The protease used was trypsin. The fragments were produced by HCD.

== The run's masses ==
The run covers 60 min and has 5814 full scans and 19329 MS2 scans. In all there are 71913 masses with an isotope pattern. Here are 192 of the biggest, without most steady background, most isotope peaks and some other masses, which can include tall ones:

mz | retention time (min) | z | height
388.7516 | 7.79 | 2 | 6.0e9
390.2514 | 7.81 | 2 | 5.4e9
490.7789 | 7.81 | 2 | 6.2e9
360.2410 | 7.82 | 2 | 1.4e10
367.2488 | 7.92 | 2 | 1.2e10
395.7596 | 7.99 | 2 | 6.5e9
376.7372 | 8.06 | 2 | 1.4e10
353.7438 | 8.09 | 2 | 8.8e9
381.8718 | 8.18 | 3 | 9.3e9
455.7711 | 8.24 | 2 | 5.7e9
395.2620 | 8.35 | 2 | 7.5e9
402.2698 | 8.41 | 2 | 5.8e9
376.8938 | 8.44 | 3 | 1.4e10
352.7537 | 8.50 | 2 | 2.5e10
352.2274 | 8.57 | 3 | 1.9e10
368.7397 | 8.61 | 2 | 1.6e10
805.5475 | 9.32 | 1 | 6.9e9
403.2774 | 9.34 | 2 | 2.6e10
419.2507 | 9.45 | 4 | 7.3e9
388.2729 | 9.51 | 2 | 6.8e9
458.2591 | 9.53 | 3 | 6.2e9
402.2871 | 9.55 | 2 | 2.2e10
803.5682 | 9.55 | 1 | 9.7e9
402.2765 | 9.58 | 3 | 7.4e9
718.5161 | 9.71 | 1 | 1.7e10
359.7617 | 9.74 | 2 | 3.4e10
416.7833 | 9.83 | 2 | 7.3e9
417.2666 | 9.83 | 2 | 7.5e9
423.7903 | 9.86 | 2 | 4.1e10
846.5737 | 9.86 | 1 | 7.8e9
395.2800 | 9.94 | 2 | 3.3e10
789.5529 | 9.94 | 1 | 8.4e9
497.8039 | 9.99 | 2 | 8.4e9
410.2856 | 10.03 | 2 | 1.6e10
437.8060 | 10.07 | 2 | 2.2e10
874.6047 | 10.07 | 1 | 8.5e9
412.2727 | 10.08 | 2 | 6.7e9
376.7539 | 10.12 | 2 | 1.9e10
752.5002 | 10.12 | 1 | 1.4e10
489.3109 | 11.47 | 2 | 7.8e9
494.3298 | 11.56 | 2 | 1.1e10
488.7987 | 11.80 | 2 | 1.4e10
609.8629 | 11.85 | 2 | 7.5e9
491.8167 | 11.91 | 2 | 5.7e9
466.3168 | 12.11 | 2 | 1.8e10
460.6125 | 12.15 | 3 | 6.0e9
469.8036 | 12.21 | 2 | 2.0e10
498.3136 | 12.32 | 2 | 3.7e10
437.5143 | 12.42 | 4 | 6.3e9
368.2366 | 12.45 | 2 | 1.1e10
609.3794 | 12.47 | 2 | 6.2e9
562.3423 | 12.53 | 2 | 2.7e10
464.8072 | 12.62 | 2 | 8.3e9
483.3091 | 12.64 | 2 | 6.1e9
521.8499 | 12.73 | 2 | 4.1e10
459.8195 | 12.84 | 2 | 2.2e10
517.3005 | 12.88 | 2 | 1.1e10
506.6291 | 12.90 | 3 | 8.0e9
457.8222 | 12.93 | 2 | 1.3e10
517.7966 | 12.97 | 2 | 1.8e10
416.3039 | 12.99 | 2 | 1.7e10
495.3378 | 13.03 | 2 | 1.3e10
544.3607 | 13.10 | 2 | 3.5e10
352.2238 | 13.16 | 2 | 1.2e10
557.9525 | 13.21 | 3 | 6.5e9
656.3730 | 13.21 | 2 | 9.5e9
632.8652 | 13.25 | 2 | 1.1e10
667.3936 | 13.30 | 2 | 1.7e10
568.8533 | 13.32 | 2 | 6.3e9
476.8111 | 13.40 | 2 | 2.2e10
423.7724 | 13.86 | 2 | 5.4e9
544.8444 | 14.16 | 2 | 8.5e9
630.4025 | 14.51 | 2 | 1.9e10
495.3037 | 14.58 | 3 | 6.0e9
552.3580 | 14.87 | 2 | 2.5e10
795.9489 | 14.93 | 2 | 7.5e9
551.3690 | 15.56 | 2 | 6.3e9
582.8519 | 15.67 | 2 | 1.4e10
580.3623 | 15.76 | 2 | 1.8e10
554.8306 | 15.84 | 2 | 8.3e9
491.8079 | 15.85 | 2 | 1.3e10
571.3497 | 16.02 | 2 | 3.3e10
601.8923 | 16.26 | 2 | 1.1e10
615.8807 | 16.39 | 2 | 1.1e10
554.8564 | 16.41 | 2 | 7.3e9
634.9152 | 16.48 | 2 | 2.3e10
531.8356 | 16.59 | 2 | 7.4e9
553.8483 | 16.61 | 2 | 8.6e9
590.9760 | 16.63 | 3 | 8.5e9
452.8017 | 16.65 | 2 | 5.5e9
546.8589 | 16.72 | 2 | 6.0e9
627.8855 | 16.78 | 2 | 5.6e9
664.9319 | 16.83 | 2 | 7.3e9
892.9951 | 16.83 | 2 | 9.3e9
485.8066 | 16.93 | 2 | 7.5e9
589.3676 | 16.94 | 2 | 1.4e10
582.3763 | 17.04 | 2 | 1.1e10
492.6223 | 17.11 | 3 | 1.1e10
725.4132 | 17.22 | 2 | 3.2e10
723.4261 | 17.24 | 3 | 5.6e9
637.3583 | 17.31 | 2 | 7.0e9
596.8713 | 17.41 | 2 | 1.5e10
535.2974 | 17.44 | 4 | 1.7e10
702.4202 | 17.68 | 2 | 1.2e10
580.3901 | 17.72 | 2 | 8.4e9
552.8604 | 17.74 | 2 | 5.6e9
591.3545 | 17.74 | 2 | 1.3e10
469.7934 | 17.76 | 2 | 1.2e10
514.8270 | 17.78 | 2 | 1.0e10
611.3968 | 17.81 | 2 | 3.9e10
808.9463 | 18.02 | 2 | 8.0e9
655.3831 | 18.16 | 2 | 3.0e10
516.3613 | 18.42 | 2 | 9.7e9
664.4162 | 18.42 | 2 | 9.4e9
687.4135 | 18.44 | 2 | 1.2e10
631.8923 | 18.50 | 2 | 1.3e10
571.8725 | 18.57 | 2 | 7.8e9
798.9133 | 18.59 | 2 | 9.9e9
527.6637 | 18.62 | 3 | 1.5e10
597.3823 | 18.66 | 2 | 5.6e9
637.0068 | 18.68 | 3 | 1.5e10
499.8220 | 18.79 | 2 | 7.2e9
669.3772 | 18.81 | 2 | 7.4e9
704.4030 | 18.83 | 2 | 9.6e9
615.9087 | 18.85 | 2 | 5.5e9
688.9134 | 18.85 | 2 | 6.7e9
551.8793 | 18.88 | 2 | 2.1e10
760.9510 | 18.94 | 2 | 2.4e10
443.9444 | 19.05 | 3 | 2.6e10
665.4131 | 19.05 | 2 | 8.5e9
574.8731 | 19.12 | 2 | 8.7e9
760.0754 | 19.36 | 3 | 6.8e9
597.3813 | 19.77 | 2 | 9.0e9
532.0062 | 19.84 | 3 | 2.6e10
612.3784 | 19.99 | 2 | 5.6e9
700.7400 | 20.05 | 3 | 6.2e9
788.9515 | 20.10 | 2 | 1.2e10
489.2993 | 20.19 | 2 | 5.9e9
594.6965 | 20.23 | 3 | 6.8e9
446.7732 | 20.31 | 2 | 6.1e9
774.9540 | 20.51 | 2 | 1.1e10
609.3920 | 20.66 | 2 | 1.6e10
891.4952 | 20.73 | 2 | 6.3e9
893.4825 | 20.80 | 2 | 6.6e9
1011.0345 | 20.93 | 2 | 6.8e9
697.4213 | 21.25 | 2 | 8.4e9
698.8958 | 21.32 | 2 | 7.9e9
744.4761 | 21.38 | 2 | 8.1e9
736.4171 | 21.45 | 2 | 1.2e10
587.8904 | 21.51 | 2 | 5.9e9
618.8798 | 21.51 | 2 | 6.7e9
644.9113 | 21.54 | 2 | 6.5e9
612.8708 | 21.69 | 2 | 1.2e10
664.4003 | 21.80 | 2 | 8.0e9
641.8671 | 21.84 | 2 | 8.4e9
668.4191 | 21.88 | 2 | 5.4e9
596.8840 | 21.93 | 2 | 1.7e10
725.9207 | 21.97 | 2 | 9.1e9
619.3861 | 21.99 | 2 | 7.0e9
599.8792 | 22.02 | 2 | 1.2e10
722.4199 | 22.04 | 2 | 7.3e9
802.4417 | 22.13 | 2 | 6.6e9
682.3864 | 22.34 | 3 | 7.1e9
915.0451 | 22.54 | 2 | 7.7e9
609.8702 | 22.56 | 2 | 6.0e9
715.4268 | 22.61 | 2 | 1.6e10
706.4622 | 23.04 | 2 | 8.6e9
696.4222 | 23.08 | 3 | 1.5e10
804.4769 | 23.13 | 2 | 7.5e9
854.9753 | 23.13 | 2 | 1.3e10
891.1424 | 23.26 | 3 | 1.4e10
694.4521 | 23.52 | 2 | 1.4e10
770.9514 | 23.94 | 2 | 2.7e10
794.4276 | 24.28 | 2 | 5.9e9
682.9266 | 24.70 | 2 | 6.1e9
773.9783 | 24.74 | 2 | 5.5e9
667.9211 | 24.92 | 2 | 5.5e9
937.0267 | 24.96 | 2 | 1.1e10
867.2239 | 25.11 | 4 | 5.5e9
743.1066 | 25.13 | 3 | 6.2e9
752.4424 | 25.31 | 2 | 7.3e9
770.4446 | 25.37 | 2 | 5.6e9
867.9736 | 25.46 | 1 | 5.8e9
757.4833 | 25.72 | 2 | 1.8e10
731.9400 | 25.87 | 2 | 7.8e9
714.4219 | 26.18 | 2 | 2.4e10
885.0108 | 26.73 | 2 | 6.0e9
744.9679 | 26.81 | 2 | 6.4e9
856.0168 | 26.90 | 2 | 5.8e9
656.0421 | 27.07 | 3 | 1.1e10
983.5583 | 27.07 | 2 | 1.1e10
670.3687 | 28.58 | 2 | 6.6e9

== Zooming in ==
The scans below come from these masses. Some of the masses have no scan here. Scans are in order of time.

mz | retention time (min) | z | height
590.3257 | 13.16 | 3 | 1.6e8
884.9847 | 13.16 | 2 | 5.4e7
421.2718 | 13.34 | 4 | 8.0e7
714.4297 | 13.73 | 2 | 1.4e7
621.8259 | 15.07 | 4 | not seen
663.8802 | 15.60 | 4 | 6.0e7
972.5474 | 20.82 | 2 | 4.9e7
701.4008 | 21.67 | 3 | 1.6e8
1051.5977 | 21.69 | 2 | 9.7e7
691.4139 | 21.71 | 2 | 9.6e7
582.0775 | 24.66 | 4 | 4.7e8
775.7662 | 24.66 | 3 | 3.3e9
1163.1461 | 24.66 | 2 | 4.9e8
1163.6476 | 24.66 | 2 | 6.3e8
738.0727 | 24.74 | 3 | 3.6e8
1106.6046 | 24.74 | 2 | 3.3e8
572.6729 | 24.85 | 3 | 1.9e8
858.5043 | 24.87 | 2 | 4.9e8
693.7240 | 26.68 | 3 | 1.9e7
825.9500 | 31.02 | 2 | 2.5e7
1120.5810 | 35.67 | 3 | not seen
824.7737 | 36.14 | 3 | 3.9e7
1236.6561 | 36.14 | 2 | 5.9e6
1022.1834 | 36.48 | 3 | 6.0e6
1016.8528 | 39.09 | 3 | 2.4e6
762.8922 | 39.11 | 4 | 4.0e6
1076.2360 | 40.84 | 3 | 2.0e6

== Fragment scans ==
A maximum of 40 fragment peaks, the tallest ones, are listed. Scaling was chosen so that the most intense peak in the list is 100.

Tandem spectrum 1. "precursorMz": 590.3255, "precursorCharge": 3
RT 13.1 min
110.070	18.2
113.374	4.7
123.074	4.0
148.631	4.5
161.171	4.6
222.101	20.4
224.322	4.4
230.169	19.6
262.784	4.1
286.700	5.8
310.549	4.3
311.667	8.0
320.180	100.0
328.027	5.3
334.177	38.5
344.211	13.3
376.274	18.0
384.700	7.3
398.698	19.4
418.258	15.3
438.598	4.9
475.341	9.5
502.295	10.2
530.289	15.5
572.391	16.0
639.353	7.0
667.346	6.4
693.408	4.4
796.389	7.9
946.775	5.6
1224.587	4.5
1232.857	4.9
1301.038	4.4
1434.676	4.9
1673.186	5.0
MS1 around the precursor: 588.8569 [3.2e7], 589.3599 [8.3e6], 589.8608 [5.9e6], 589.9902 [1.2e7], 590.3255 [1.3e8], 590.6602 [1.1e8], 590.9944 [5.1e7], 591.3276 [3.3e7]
Best hit: [+229.1629]-NWHEINSSPVK[+229.1629]
How sure: 99%
Labelled peaks:
- b3++, 334.177
- cleaved tag, 230.169
- b4++, 398.698
- imm H, 110.070
- y1+, 376.274
- y3+, 572.391
- b2+, 530.289
- b1+, 344.211
- a2+, 502.295
- y2+, 475.341
- b4+, 796.389
- a3+, 639.353
- b3+, 667.346
- y3++, 286.700

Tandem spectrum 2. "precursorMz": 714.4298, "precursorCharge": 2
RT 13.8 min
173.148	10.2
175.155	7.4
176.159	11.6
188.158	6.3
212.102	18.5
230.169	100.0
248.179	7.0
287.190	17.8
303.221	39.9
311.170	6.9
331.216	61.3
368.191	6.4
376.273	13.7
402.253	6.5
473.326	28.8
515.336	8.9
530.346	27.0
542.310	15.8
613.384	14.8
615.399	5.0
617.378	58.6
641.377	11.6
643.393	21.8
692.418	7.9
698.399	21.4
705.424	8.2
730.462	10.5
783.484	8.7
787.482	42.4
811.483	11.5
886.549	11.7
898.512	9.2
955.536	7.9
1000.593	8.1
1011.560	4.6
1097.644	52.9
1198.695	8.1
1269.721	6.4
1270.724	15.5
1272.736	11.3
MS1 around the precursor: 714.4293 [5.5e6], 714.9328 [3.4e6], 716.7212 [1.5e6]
Best hit: [+229.1629]-TPNVGISGPK[+229.1629]
How sure: 99%
Labelled peaks:
- cleaved tag, 230.169
- b1+, 331.216
- y4+, 617.378
- y9+, 1097.644
- y6+, 787.482
- a1+, 303.221
- y2+, 473.326
- y3+, 530.346
- b5+, 698.399
- int PN, 212.102
- b3+, 542.310
- a4+, 613.384
- y1+, 376.273
- y7+, 886.549
- b4+, 641.377
- b6+, 811.483
- y5+, 730.462
- b7+, 898.512
- a6+, 783.484
- prec-H2O++, 705.424
- y8+, 1000.593
- b8+, 955.536
- int PNV, 311.170
- int PNVG, 368.191

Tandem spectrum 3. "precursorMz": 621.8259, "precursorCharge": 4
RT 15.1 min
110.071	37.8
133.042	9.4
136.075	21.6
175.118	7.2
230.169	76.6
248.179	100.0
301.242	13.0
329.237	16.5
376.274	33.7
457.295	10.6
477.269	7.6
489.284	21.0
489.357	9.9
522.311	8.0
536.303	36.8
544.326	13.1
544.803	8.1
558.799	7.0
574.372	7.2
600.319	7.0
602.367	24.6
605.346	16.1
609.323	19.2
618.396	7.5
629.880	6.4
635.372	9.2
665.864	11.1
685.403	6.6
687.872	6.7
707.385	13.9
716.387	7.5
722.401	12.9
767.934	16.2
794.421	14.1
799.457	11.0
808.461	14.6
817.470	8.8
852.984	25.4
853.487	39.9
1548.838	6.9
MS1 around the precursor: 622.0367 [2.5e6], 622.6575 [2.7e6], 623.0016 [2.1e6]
Best hit: [+229.1629]-EIRPGGNYTITC[+57.0215]VGNTPHLR
How sure: 90%
Labelled peaks:
- cleaved tag, 230.169
- imm H, 110.071
- imm Y, 136.075
- b9++, 609.323
- y5-H2O+, 605.346
- y7+, 794.421
- b11-H2O++, 707.385
- b10++, 665.864
- imm C(cam), 133.042
- y4+, 522.311
- b7++, 477.269
- b11++, 716.387
- y1+, 175.118
- b9-H2O++, 600.319
- b8++, 558.799

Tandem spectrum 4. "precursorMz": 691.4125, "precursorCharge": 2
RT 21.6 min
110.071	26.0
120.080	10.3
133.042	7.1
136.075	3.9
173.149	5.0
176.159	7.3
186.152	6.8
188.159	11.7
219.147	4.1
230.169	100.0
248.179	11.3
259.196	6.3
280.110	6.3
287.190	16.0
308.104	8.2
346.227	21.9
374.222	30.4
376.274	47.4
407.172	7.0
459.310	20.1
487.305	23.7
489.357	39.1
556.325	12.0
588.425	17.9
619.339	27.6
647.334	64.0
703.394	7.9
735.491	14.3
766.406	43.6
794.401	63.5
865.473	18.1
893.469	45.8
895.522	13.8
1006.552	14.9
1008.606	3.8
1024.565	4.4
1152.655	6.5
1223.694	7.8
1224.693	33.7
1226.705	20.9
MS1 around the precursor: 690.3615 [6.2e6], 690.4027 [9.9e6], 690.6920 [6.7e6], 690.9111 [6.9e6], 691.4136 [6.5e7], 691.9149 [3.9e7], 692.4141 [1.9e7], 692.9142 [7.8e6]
Best hit: [+229.1629]-GSLC[+57.0215]FVLK[+229.1629]
How sure: 99%
Labelled peaks:
- cleaved tag, 230.169
- b4+, 647.334
- b5+, 794.401
- y1+, 376.274
- b6+, 893.469
- a5+, 766.406
- y2+, 489.357
- b2+, 374.222
- a4+, 619.339
- b3+, 487.305
- a2+, 346.227
- a3+, 459.310
- a6+, 865.473
- y3+, 588.425
- b1+, 287.190
- b7+, 1006.552
- y4+, 735.491
- y5+, 895.522
- imm F, 120.080
- int C[+57.0215]F, 308.104
- imm C(cam), 133.042
- int C[+57.0215]FV, 407.172
- int C[+57.0215]F-CO, 280.110
- a1+, 259.196
- y6+, 1008.606

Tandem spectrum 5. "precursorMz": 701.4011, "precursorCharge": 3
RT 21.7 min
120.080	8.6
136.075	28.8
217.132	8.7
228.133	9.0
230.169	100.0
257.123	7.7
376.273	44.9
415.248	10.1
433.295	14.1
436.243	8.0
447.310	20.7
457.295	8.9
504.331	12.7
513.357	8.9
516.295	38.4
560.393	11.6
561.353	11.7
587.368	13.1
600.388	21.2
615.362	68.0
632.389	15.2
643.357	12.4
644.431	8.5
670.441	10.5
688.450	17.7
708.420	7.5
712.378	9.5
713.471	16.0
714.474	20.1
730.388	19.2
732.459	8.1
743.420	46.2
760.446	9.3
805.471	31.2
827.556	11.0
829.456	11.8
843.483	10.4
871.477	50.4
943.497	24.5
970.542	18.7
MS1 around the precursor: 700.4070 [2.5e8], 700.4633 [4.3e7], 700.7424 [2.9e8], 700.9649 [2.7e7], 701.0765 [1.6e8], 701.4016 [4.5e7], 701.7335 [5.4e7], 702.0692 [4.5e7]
Best hit: [+229.1629]-QVGESVNLQIPFQGK[+229.1629]
How sure: 99%
Labelled peaks:
- cleaved tag, 230.169
- a4+, 615.362
- y1+, 376.273
- y5+, 805.471
- b7+, 943.497
- b5+, 730.388
- y2+, 433.295
- b4+, 643.357
- b6+, 829.456
- y3+, 561.353
- b5-H2O+, 712.378
- b2+, 457.295
- imm F, 120.080
- y4+, 708.420

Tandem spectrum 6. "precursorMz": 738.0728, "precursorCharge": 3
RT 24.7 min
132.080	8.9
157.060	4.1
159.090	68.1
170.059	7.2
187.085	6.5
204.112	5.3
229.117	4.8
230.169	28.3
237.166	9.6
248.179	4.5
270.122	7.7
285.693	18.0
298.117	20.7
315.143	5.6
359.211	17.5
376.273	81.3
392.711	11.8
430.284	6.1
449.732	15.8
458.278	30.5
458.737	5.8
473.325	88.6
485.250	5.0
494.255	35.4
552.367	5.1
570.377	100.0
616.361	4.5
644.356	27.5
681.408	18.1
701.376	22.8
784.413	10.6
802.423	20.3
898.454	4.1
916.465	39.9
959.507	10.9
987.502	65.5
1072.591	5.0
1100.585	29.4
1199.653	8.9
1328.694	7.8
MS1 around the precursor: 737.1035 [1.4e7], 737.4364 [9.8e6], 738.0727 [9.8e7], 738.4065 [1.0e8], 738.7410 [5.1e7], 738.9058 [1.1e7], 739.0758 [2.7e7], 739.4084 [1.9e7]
Best hit: [+229.1629]-EVWGTNALVEWQPPK[+229.1629]
How sure: 99%
Labelled peaks:
- y3+, 570.377
- y2+, 473.325
- y1+, 376.273
- imm W, 159.090
- b7+, 987.502
- b6+, 916.465
- b2+, 458.278
- b8+, 1100.585
- cleaved tag, 230.169
- b3+, 644.356
- b4+, 701.376
- b5+, 802.423
- y4-NH3+, 681.408
- y3++, 285.693
- b1+, 359.211
- a7+, 959.507
- b5-H2O+, 784.413
- y2++, 237.166
- b9+, 1199.653
- b10+, 1328.694
- a2+, 430.284
- int WQ, 315.143
- y3-H2O+, 552.367
- a8+, 1072.591
- int VE, 229.117
- a3+, 616.361
- b6-H2O+, 898.454

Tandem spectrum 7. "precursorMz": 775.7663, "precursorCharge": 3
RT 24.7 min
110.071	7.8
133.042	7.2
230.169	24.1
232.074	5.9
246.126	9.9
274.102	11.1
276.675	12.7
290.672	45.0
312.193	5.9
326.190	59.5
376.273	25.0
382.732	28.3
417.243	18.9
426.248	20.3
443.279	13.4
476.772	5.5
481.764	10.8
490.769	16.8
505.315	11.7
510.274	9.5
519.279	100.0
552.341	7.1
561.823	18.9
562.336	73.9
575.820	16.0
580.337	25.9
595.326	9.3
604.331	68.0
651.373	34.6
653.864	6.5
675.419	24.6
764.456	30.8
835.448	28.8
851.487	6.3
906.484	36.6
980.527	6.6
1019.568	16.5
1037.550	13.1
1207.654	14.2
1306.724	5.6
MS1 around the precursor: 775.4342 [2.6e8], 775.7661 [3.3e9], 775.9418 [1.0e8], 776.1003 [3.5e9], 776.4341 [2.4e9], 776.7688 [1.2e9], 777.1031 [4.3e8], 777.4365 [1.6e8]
Best hit: [+229.1629]-VNHALSEGLGVIAC[+57.0215]IGEK[+229.1629]
How sure: 99%
Labelled peaks:
- b8++, 519.279
- y3+, 562.336
- b10++, 604.331
- b4++, 326.190
- b3++, 290.672
- y6+, 906.484
- b4+, 651.373
- b5+, 764.456
- y5+, 835.448
- b5++, 382.732
- b3+, 580.337
- y1+, 376.273
- y4+, 675.419
- cleaved tag, 230.169
- b6++, 426.248
- b6-H2O++, 417.243
- b7++, 490.769
- y7+, 1019.568
- b9++, 575.820
- b10+, 1207.654
- b2+, 443.279
- b8+, 1037.550
- y2+, 505.315
- int SEG, 274.102
- b7-H2O++, 481.764
- b8-H2O++, 510.274
- b10-H2O++, 595.326
- imm H, 110.071
- imm C(cam), 133.042
- a3+, 552.341
- b7+, 980.527
- b11++, 653.864
- b6+, 851.487
- int AC[+57.0215], 232.074
- b11+, 1306.724

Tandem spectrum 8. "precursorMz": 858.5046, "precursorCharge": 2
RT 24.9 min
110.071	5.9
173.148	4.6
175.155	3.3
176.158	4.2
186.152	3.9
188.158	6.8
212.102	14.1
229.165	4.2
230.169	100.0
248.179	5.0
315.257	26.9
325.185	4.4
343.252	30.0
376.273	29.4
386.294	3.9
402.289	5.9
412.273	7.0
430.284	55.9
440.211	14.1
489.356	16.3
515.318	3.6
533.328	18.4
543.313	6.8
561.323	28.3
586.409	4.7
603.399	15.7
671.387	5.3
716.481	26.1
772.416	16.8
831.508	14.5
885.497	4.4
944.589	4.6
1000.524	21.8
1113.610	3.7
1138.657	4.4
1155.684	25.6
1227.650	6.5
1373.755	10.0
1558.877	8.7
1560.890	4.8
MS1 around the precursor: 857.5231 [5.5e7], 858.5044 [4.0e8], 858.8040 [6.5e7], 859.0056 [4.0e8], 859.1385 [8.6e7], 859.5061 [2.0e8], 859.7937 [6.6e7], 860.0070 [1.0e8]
Best hit: [+229.1629]-ISMPNIDLNLK[+229.1629]
How sure: 99%
Labelled peaks:
- cleaved tag, 230.169
- b2+, 430.284
- b1+, 343.252
- y1+, 376.273
- b3+, 561.323
- a1+, 315.257
- y4+, 716.481
- y8+, 1155.684
- b7+, 1000.524
- a3+, 533.328
- b5+, 772.416
- y2+, 489.356
- y3+, 603.399
- y5+, 831.508
- int PN, 212.102
- int PNID, 440.211
- y10+, 1373.755
- b2-H2O+, 412.273
- b3-H2O+, 543.313
- b9+, 1227.650
- a2+, 402.289
- y6+, 944.589
- b6+, 885.497
- int PNI, 325.185
- y8-NH3+, 1138.657
- b8+, 1113.610

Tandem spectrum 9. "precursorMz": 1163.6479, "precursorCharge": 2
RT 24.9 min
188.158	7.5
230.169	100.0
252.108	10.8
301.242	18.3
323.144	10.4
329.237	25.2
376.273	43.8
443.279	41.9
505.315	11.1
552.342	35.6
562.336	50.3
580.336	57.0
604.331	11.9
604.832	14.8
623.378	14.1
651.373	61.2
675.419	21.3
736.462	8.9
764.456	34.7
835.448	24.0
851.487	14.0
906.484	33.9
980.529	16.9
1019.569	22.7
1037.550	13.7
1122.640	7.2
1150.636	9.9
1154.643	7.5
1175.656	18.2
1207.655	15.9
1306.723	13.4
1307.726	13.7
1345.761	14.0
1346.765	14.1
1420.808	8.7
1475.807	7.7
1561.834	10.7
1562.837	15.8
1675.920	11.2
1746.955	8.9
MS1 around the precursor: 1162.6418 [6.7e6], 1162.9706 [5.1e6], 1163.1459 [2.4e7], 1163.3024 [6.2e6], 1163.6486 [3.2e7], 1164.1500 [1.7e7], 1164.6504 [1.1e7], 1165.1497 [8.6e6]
Best hit: [+229.1629]-VNHALSEGLGVIAC[+57.0215]IGEK[+229.1629] at M+1
How sure: 99%
Labelled peaks:
- cleaved tag, 230.169
- b4+, 651.373
- b3+, 580.336
- y3+, 562.336
- y1+, 376.273
- b2+, 443.279
- a3+, 552.342
- b5+, 764.456
- y6+, 906.484
- b1+, 329.237
- y5+, 835.448
- y7+, 1019.569
- y4+, 675.419
- a1+, 301.242
- y9+, 1175.656
- b7+, 980.529
- b10+, 1207.655
- y13+ isotope, 1562.837
- b10++ isotope, 604.832
- y11+ isotope, 1346.765
- a4+, 623.378
- y11+, 1345.761
- b6+, 851.487
- b8+, 1037.550
- b11+ isotope, 1307.726
- b11+, 1306.723
- b10++, 604.331
- y2+, 505.315
- int NH, 252.108
- y13+, 1561.834
- int NHA, 323.144
- b9+, 1150.636
- a5+, 736.462
- a9+, 1122.640

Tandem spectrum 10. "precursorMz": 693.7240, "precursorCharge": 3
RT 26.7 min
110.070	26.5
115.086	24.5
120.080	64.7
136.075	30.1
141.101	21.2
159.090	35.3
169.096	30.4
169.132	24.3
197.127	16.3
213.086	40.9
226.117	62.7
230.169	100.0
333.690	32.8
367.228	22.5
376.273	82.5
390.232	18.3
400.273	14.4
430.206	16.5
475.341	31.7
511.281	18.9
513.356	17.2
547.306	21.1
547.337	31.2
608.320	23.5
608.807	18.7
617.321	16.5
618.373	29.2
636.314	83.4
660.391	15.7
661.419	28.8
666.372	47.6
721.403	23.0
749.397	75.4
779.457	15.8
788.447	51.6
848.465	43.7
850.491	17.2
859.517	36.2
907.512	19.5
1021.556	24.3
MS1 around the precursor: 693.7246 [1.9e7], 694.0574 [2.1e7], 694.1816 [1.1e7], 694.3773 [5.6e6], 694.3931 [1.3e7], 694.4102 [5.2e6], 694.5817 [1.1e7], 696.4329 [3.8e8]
Best hit: [+229.1629]-YGGELVPQFPTWVK[+229.1629]
How sure: 99%
Labelled peaks:
- cleaved tag, 230.169
- b4+, 636.314
- y1+, 376.273
- b5+, 749.397
- imm F, 120.080
- b6+, 848.465
- y5+, 859.517
- imm W, 159.090
- y2+, 475.341
- imm Y, 136.075
- y3+, 661.419
- a4+, 608.320
- a5+, 721.403

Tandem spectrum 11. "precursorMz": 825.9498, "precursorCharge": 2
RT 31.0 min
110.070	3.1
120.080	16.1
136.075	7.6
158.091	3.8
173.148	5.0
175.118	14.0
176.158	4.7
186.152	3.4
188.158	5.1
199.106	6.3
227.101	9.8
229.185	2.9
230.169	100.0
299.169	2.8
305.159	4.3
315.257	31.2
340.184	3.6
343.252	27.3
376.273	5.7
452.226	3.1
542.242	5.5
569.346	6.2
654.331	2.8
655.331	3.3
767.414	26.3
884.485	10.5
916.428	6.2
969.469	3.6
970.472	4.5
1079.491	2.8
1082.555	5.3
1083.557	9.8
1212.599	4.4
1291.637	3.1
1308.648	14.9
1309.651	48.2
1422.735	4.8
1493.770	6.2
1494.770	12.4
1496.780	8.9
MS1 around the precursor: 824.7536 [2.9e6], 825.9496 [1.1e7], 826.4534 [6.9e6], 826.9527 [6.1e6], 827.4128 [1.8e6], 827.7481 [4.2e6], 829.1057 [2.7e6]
Best hit: [+229.1629]-LPELSDLGQFFR
How sure: 99%
Labelled peaks:
- cleaved tag, 230.169
- a1+, 315.257
- b1+, 343.252
- y6+, 767.414
- imm F, 120.080
- y11+, 1308.648
- y1+, 175.118
- b6+, 884.485
- b3+, 569.346
- int PELSD, 542.242
- y9+, 1082.555
- y8+ isotope, 970.472
- y2-NH3+, 305.159
- y1-NH3+, 158.091
- y8+, 969.469
- int PEL, 340.184
- y3-NH3+, 452.226
- int LGQ, 299.169
- y5+, 654.331

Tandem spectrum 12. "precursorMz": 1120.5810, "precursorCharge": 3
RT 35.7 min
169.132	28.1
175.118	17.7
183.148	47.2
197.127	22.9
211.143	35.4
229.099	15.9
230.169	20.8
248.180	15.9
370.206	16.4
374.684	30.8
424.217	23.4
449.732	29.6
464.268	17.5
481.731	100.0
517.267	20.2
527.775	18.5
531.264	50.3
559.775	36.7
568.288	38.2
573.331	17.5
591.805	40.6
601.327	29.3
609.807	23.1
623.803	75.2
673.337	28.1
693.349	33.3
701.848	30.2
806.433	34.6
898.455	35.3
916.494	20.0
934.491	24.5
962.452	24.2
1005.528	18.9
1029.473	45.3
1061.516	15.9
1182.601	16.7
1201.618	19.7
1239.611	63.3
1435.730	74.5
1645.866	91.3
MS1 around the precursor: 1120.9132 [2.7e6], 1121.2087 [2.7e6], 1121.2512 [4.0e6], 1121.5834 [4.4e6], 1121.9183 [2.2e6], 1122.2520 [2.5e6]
Best hit: [+229.1629]-YAHM[+15.9949]VDVGQVGVNVPIPVPLPMFSFTGSR
How sure: 99%
Labelled peaks:
- b6++, 481.731
- y15+, 1645.866
- b9++, 623.803
- y13+, 1435.730
- y11+, 1239.611
- b7++, 531.264
- int PI-CO, 183.148
- y9+, 1029.473
- b8++, 559.775
- int PI, 211.143
- b6-CH4SO+, 898.455
- b4++, 374.684
- b11++, 701.848
- b3+, 601.327
- int VP-CO, 169.132
- b10++, 673.337
- b6+, 962.452
- b5++, 424.217
- int VP, 197.127
- cleaved tag, 230.169
- y1+, 175.118
- b2+, 464.268
- a3+, 573.331
- b9-CH4SO+, 1182.601
- int VGVN, 370.206
- int PM, 229.099
- b7+, 1061.516

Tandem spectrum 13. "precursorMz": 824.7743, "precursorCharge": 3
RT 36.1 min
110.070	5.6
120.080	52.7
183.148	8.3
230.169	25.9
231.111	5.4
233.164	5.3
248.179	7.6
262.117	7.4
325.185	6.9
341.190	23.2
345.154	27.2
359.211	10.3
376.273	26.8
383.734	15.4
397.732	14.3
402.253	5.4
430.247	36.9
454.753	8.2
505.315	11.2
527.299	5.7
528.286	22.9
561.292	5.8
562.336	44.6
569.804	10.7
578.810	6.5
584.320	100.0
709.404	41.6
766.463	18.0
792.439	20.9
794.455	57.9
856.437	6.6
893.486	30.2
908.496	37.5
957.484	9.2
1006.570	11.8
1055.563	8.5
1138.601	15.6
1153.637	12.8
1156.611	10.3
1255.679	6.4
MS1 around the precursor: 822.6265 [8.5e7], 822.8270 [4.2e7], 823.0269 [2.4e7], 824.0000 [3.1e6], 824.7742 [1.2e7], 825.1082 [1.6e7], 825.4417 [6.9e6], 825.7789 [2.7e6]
Best hit: [+229.1629]-EAPGPINFTVFLTM[+15.9949]FGEK[+229.1629]
How sure: 99%
Labelled peaks:
- b4+, 584.320
- b6+, 794.455
- imm F, 120.080
- y3+, 562.336
- y4+, 709.404
- b7+, 908.496
- b2+, 430.247
- y6-CH4SO+, 893.486
- y1+, 376.273
- cleaved tag, 230.169
- y5-CH4SO+, 792.439
- a6+, 766.463
- b9-H2O+, 1138.601
- y8-CH4SO+, 1153.637
- y7-CH4SO+, 1006.570
- y2+, 505.315
- b9+, 1156.611
- b1+, 359.211
- y6+, 957.484
- b8+, 1055.563
- int NF, 262.117
- int PIN, 325.185
- y5+, 856.437
- b10+, 1255.679
- b3+, 527.299
- a2+, 402.253

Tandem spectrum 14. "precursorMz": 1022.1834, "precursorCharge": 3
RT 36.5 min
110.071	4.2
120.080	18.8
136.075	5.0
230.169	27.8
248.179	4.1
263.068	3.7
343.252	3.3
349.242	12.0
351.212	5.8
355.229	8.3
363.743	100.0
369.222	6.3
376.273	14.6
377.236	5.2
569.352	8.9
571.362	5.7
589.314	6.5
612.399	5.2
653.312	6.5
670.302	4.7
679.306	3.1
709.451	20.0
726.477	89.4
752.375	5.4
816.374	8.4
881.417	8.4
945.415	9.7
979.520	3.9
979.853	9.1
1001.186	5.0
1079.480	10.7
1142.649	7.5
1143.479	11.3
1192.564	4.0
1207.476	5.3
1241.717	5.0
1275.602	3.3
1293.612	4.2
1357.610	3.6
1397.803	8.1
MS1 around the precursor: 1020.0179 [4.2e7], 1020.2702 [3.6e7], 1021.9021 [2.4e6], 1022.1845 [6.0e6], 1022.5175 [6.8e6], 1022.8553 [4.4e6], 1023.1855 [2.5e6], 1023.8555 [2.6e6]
Best hit: [+229.1629]-FM[+15.9949]EYEM[+15.9949]DLTFVGVVGMLDPPRK[+229.1629]
How sure: 90%
Labelled peaks:
- y4++, 363.743
- y4+, 726.477
- cleaved tag, 230.169
- y4-NH3+, 709.451
- imm F, 120.080
- y1+, 376.273
- a1+, 349.242
- b7-CH4SO+, 1143.479
- b5+, 945.415
- b5-CH4SO+, 881.417
- b4+, 816.374
- y4-NH3++, 355.229
- y11+, 1397.803
- y8+, 1142.649
- b3+, 653.312
- b3-CH4SO+, 589.314
- int PPR, 351.212
- b4-CH4SO+, 752.375
- b7+, 1207.476
- b1+, 377.236
- y3-NH3+, 612.399
- imm Y, 136.075
- y9+, 1241.717
- int M[+15.9949]D, 263.068
- b9-CH4SO+, 1357.610

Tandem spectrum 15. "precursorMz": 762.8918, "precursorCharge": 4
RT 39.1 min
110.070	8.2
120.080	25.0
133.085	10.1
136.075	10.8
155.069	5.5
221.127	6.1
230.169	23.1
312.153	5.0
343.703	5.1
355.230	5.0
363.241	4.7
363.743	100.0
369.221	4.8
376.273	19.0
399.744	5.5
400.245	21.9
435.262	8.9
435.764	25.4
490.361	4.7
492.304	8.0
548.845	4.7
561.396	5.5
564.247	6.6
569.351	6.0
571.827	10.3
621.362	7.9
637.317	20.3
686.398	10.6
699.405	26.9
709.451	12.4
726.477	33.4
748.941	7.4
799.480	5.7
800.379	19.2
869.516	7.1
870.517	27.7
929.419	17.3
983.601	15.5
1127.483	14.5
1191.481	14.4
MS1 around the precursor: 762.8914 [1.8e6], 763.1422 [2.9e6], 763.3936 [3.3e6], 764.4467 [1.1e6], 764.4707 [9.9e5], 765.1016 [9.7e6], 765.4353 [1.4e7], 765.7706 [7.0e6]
Relative to scan 14, this peptide measures about 15.99 Da lighter. The peaks in common include that scan's y1+, y4+ and y4++. Moved by the same mass: that scan's b3+ to 637.317, b4+ to 800.379, b5+ to 929.419, b7+ to 1191.481.
Best hit: [+229.1629]-FMEYEM[+15.9949]DLTFVGVVGMLDPPRK[+229.1629]
How sure: 90%
Labelled peaks:
- y4++, 363.743
- y4+, 726.477
- y11++, 699.405
- imm F, 120.080
- cleaved tag, 230.169
- b3+, 637.317
- b4+, 800.379
- y1+, 376.273
- b5+, 929.419
- b7-CH4SO+, 1127.483
- b7+, 1191.481
- y4-NH3+, 709.451
- imm Y, 136.075
- y8++, 571.827
- y9++, 621.362
- y12++, 748.941
- y4-NH3++, 355.230

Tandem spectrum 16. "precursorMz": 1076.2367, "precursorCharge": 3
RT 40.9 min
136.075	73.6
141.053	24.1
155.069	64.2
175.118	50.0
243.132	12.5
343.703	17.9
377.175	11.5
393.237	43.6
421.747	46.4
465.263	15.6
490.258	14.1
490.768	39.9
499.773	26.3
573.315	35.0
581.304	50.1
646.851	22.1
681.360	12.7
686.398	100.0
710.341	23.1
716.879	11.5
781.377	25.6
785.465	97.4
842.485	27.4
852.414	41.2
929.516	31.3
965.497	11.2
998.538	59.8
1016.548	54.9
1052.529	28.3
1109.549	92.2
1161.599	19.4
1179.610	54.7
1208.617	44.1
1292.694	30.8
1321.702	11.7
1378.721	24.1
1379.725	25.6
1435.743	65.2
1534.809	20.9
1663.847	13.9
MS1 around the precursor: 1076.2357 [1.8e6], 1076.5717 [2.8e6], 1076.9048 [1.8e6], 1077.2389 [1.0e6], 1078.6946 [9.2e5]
Best hit: [+229.1629]-GQSALVGSSYISALEVGGLVGSIAAGYLSDR
How sure: 99%
Labelled peaks:
- b5+, 686.398
- b6+, 785.465
- y11+, 1109.549
- imm Y, 136.075
- y15+, 1435.743
- b9-H2O+, 998.538
- b9+, 1016.548
- b10+, 1179.610
- y1+, 175.118
- y12+, 1208.617
- y8+, 852.414
- b4+, 573.315
- b8+, 929.516
- b11+, 1292.694
- y10+, 1052.529
- b7+, 842.485
- b12+, 1379.725
- y7+, 781.377
- y14+, 1378.721
- y6+, 710.341
- y16+, 1534.809
- b10-H2O+, 1161.599
- y4+, 490.258
- y17+, 1663.847
- int LE, 243.132
- y13+, 1321.702
- y3+, 377.175
- y9+, 965.497

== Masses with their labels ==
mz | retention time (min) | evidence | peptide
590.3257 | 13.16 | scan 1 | [+229.1629]-NWHEINSSPVK[+229.1629]
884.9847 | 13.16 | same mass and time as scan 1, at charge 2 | [+229.1629]-NWHEINSSPVK[+229.1629]
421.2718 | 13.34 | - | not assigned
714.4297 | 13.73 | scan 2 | [+229.1629]-TPNVGISGPK[+229.1629]
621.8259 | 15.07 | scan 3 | [+229.1629]-EIRPGGNYTITC[+57.0215]VGNTPHLR
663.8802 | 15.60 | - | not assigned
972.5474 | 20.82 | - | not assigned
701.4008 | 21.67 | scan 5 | [+229.1629]-QVGESVNLQIPFQGK[+229.1629]
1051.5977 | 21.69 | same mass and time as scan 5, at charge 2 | [+229.1629]-QVGESVNLQIPFQGK[+229.1629]
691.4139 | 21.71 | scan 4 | [+229.1629]-GSLC[+57.0215]FVLK[+229.1629]
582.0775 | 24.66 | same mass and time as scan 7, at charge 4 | [+229.1629]-VNHALSEGLGVIAC[+57.0215]IGEK[+229.1629]
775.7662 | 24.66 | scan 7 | [+229.1629]-VNHALSEGLGVIAC[+57.0215]IGEK[+229.1629]
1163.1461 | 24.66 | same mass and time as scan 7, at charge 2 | [+229.1629]-VNHALSEGLGVIAC[+57.0215]IGEK[+229.1629]
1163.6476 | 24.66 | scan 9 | [+229.1629]-VNHALSEGLGVIAC[+57.0215]IGEK[+229.1629] at M+1
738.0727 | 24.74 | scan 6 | [+229.1629]-EVWGTNALVEWQPPK[+229.1629]
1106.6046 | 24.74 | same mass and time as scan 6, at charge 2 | [+229.1629]-EVWGTNALVEWQPPK[+229.1629]
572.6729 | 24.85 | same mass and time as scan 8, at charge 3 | [+229.1629]-ISMPNIDLNLK[+229.1629]
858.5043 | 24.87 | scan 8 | [+229.1629]-ISMPNIDLNLK[+229.1629]
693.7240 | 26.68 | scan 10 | [+229.1629]-YGGELVPQFPTWVK[+229.1629]
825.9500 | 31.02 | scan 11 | [+229.1629]-LPELSDLGQFFR
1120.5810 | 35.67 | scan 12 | [+229.1629]-YAHM[+15.9949]VDVGQVGVNVPIPVPLPMFSFTGSR
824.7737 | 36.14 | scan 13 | [+229.1629]-EAPGPINFTVFLTM[+15.9949]FGEK[+229.1629]
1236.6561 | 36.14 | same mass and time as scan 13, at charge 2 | [+229.1629]-EAPGPINFTVFLTM[+15.9949]FGEK[+229.1629]
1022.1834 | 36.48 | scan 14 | [+229.1629]-FM[+15.9949]EYEM[+15.9949]DLTFVGVVGMLDPPRK[+229.1629]
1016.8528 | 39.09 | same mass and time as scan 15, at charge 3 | [+229.1629]-FMEYEM[+15.9949]DLTFVGVVGMLDPPRK[+229.1629]
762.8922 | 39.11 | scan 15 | [+229.1629]-FMEYEM[+15.9949]DLTFVGVVGMLDPPRK[+229.1629]
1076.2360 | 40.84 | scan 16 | [+229.1629]-GQSALVGSSYISALEVGGLVGSIAAGYLSDR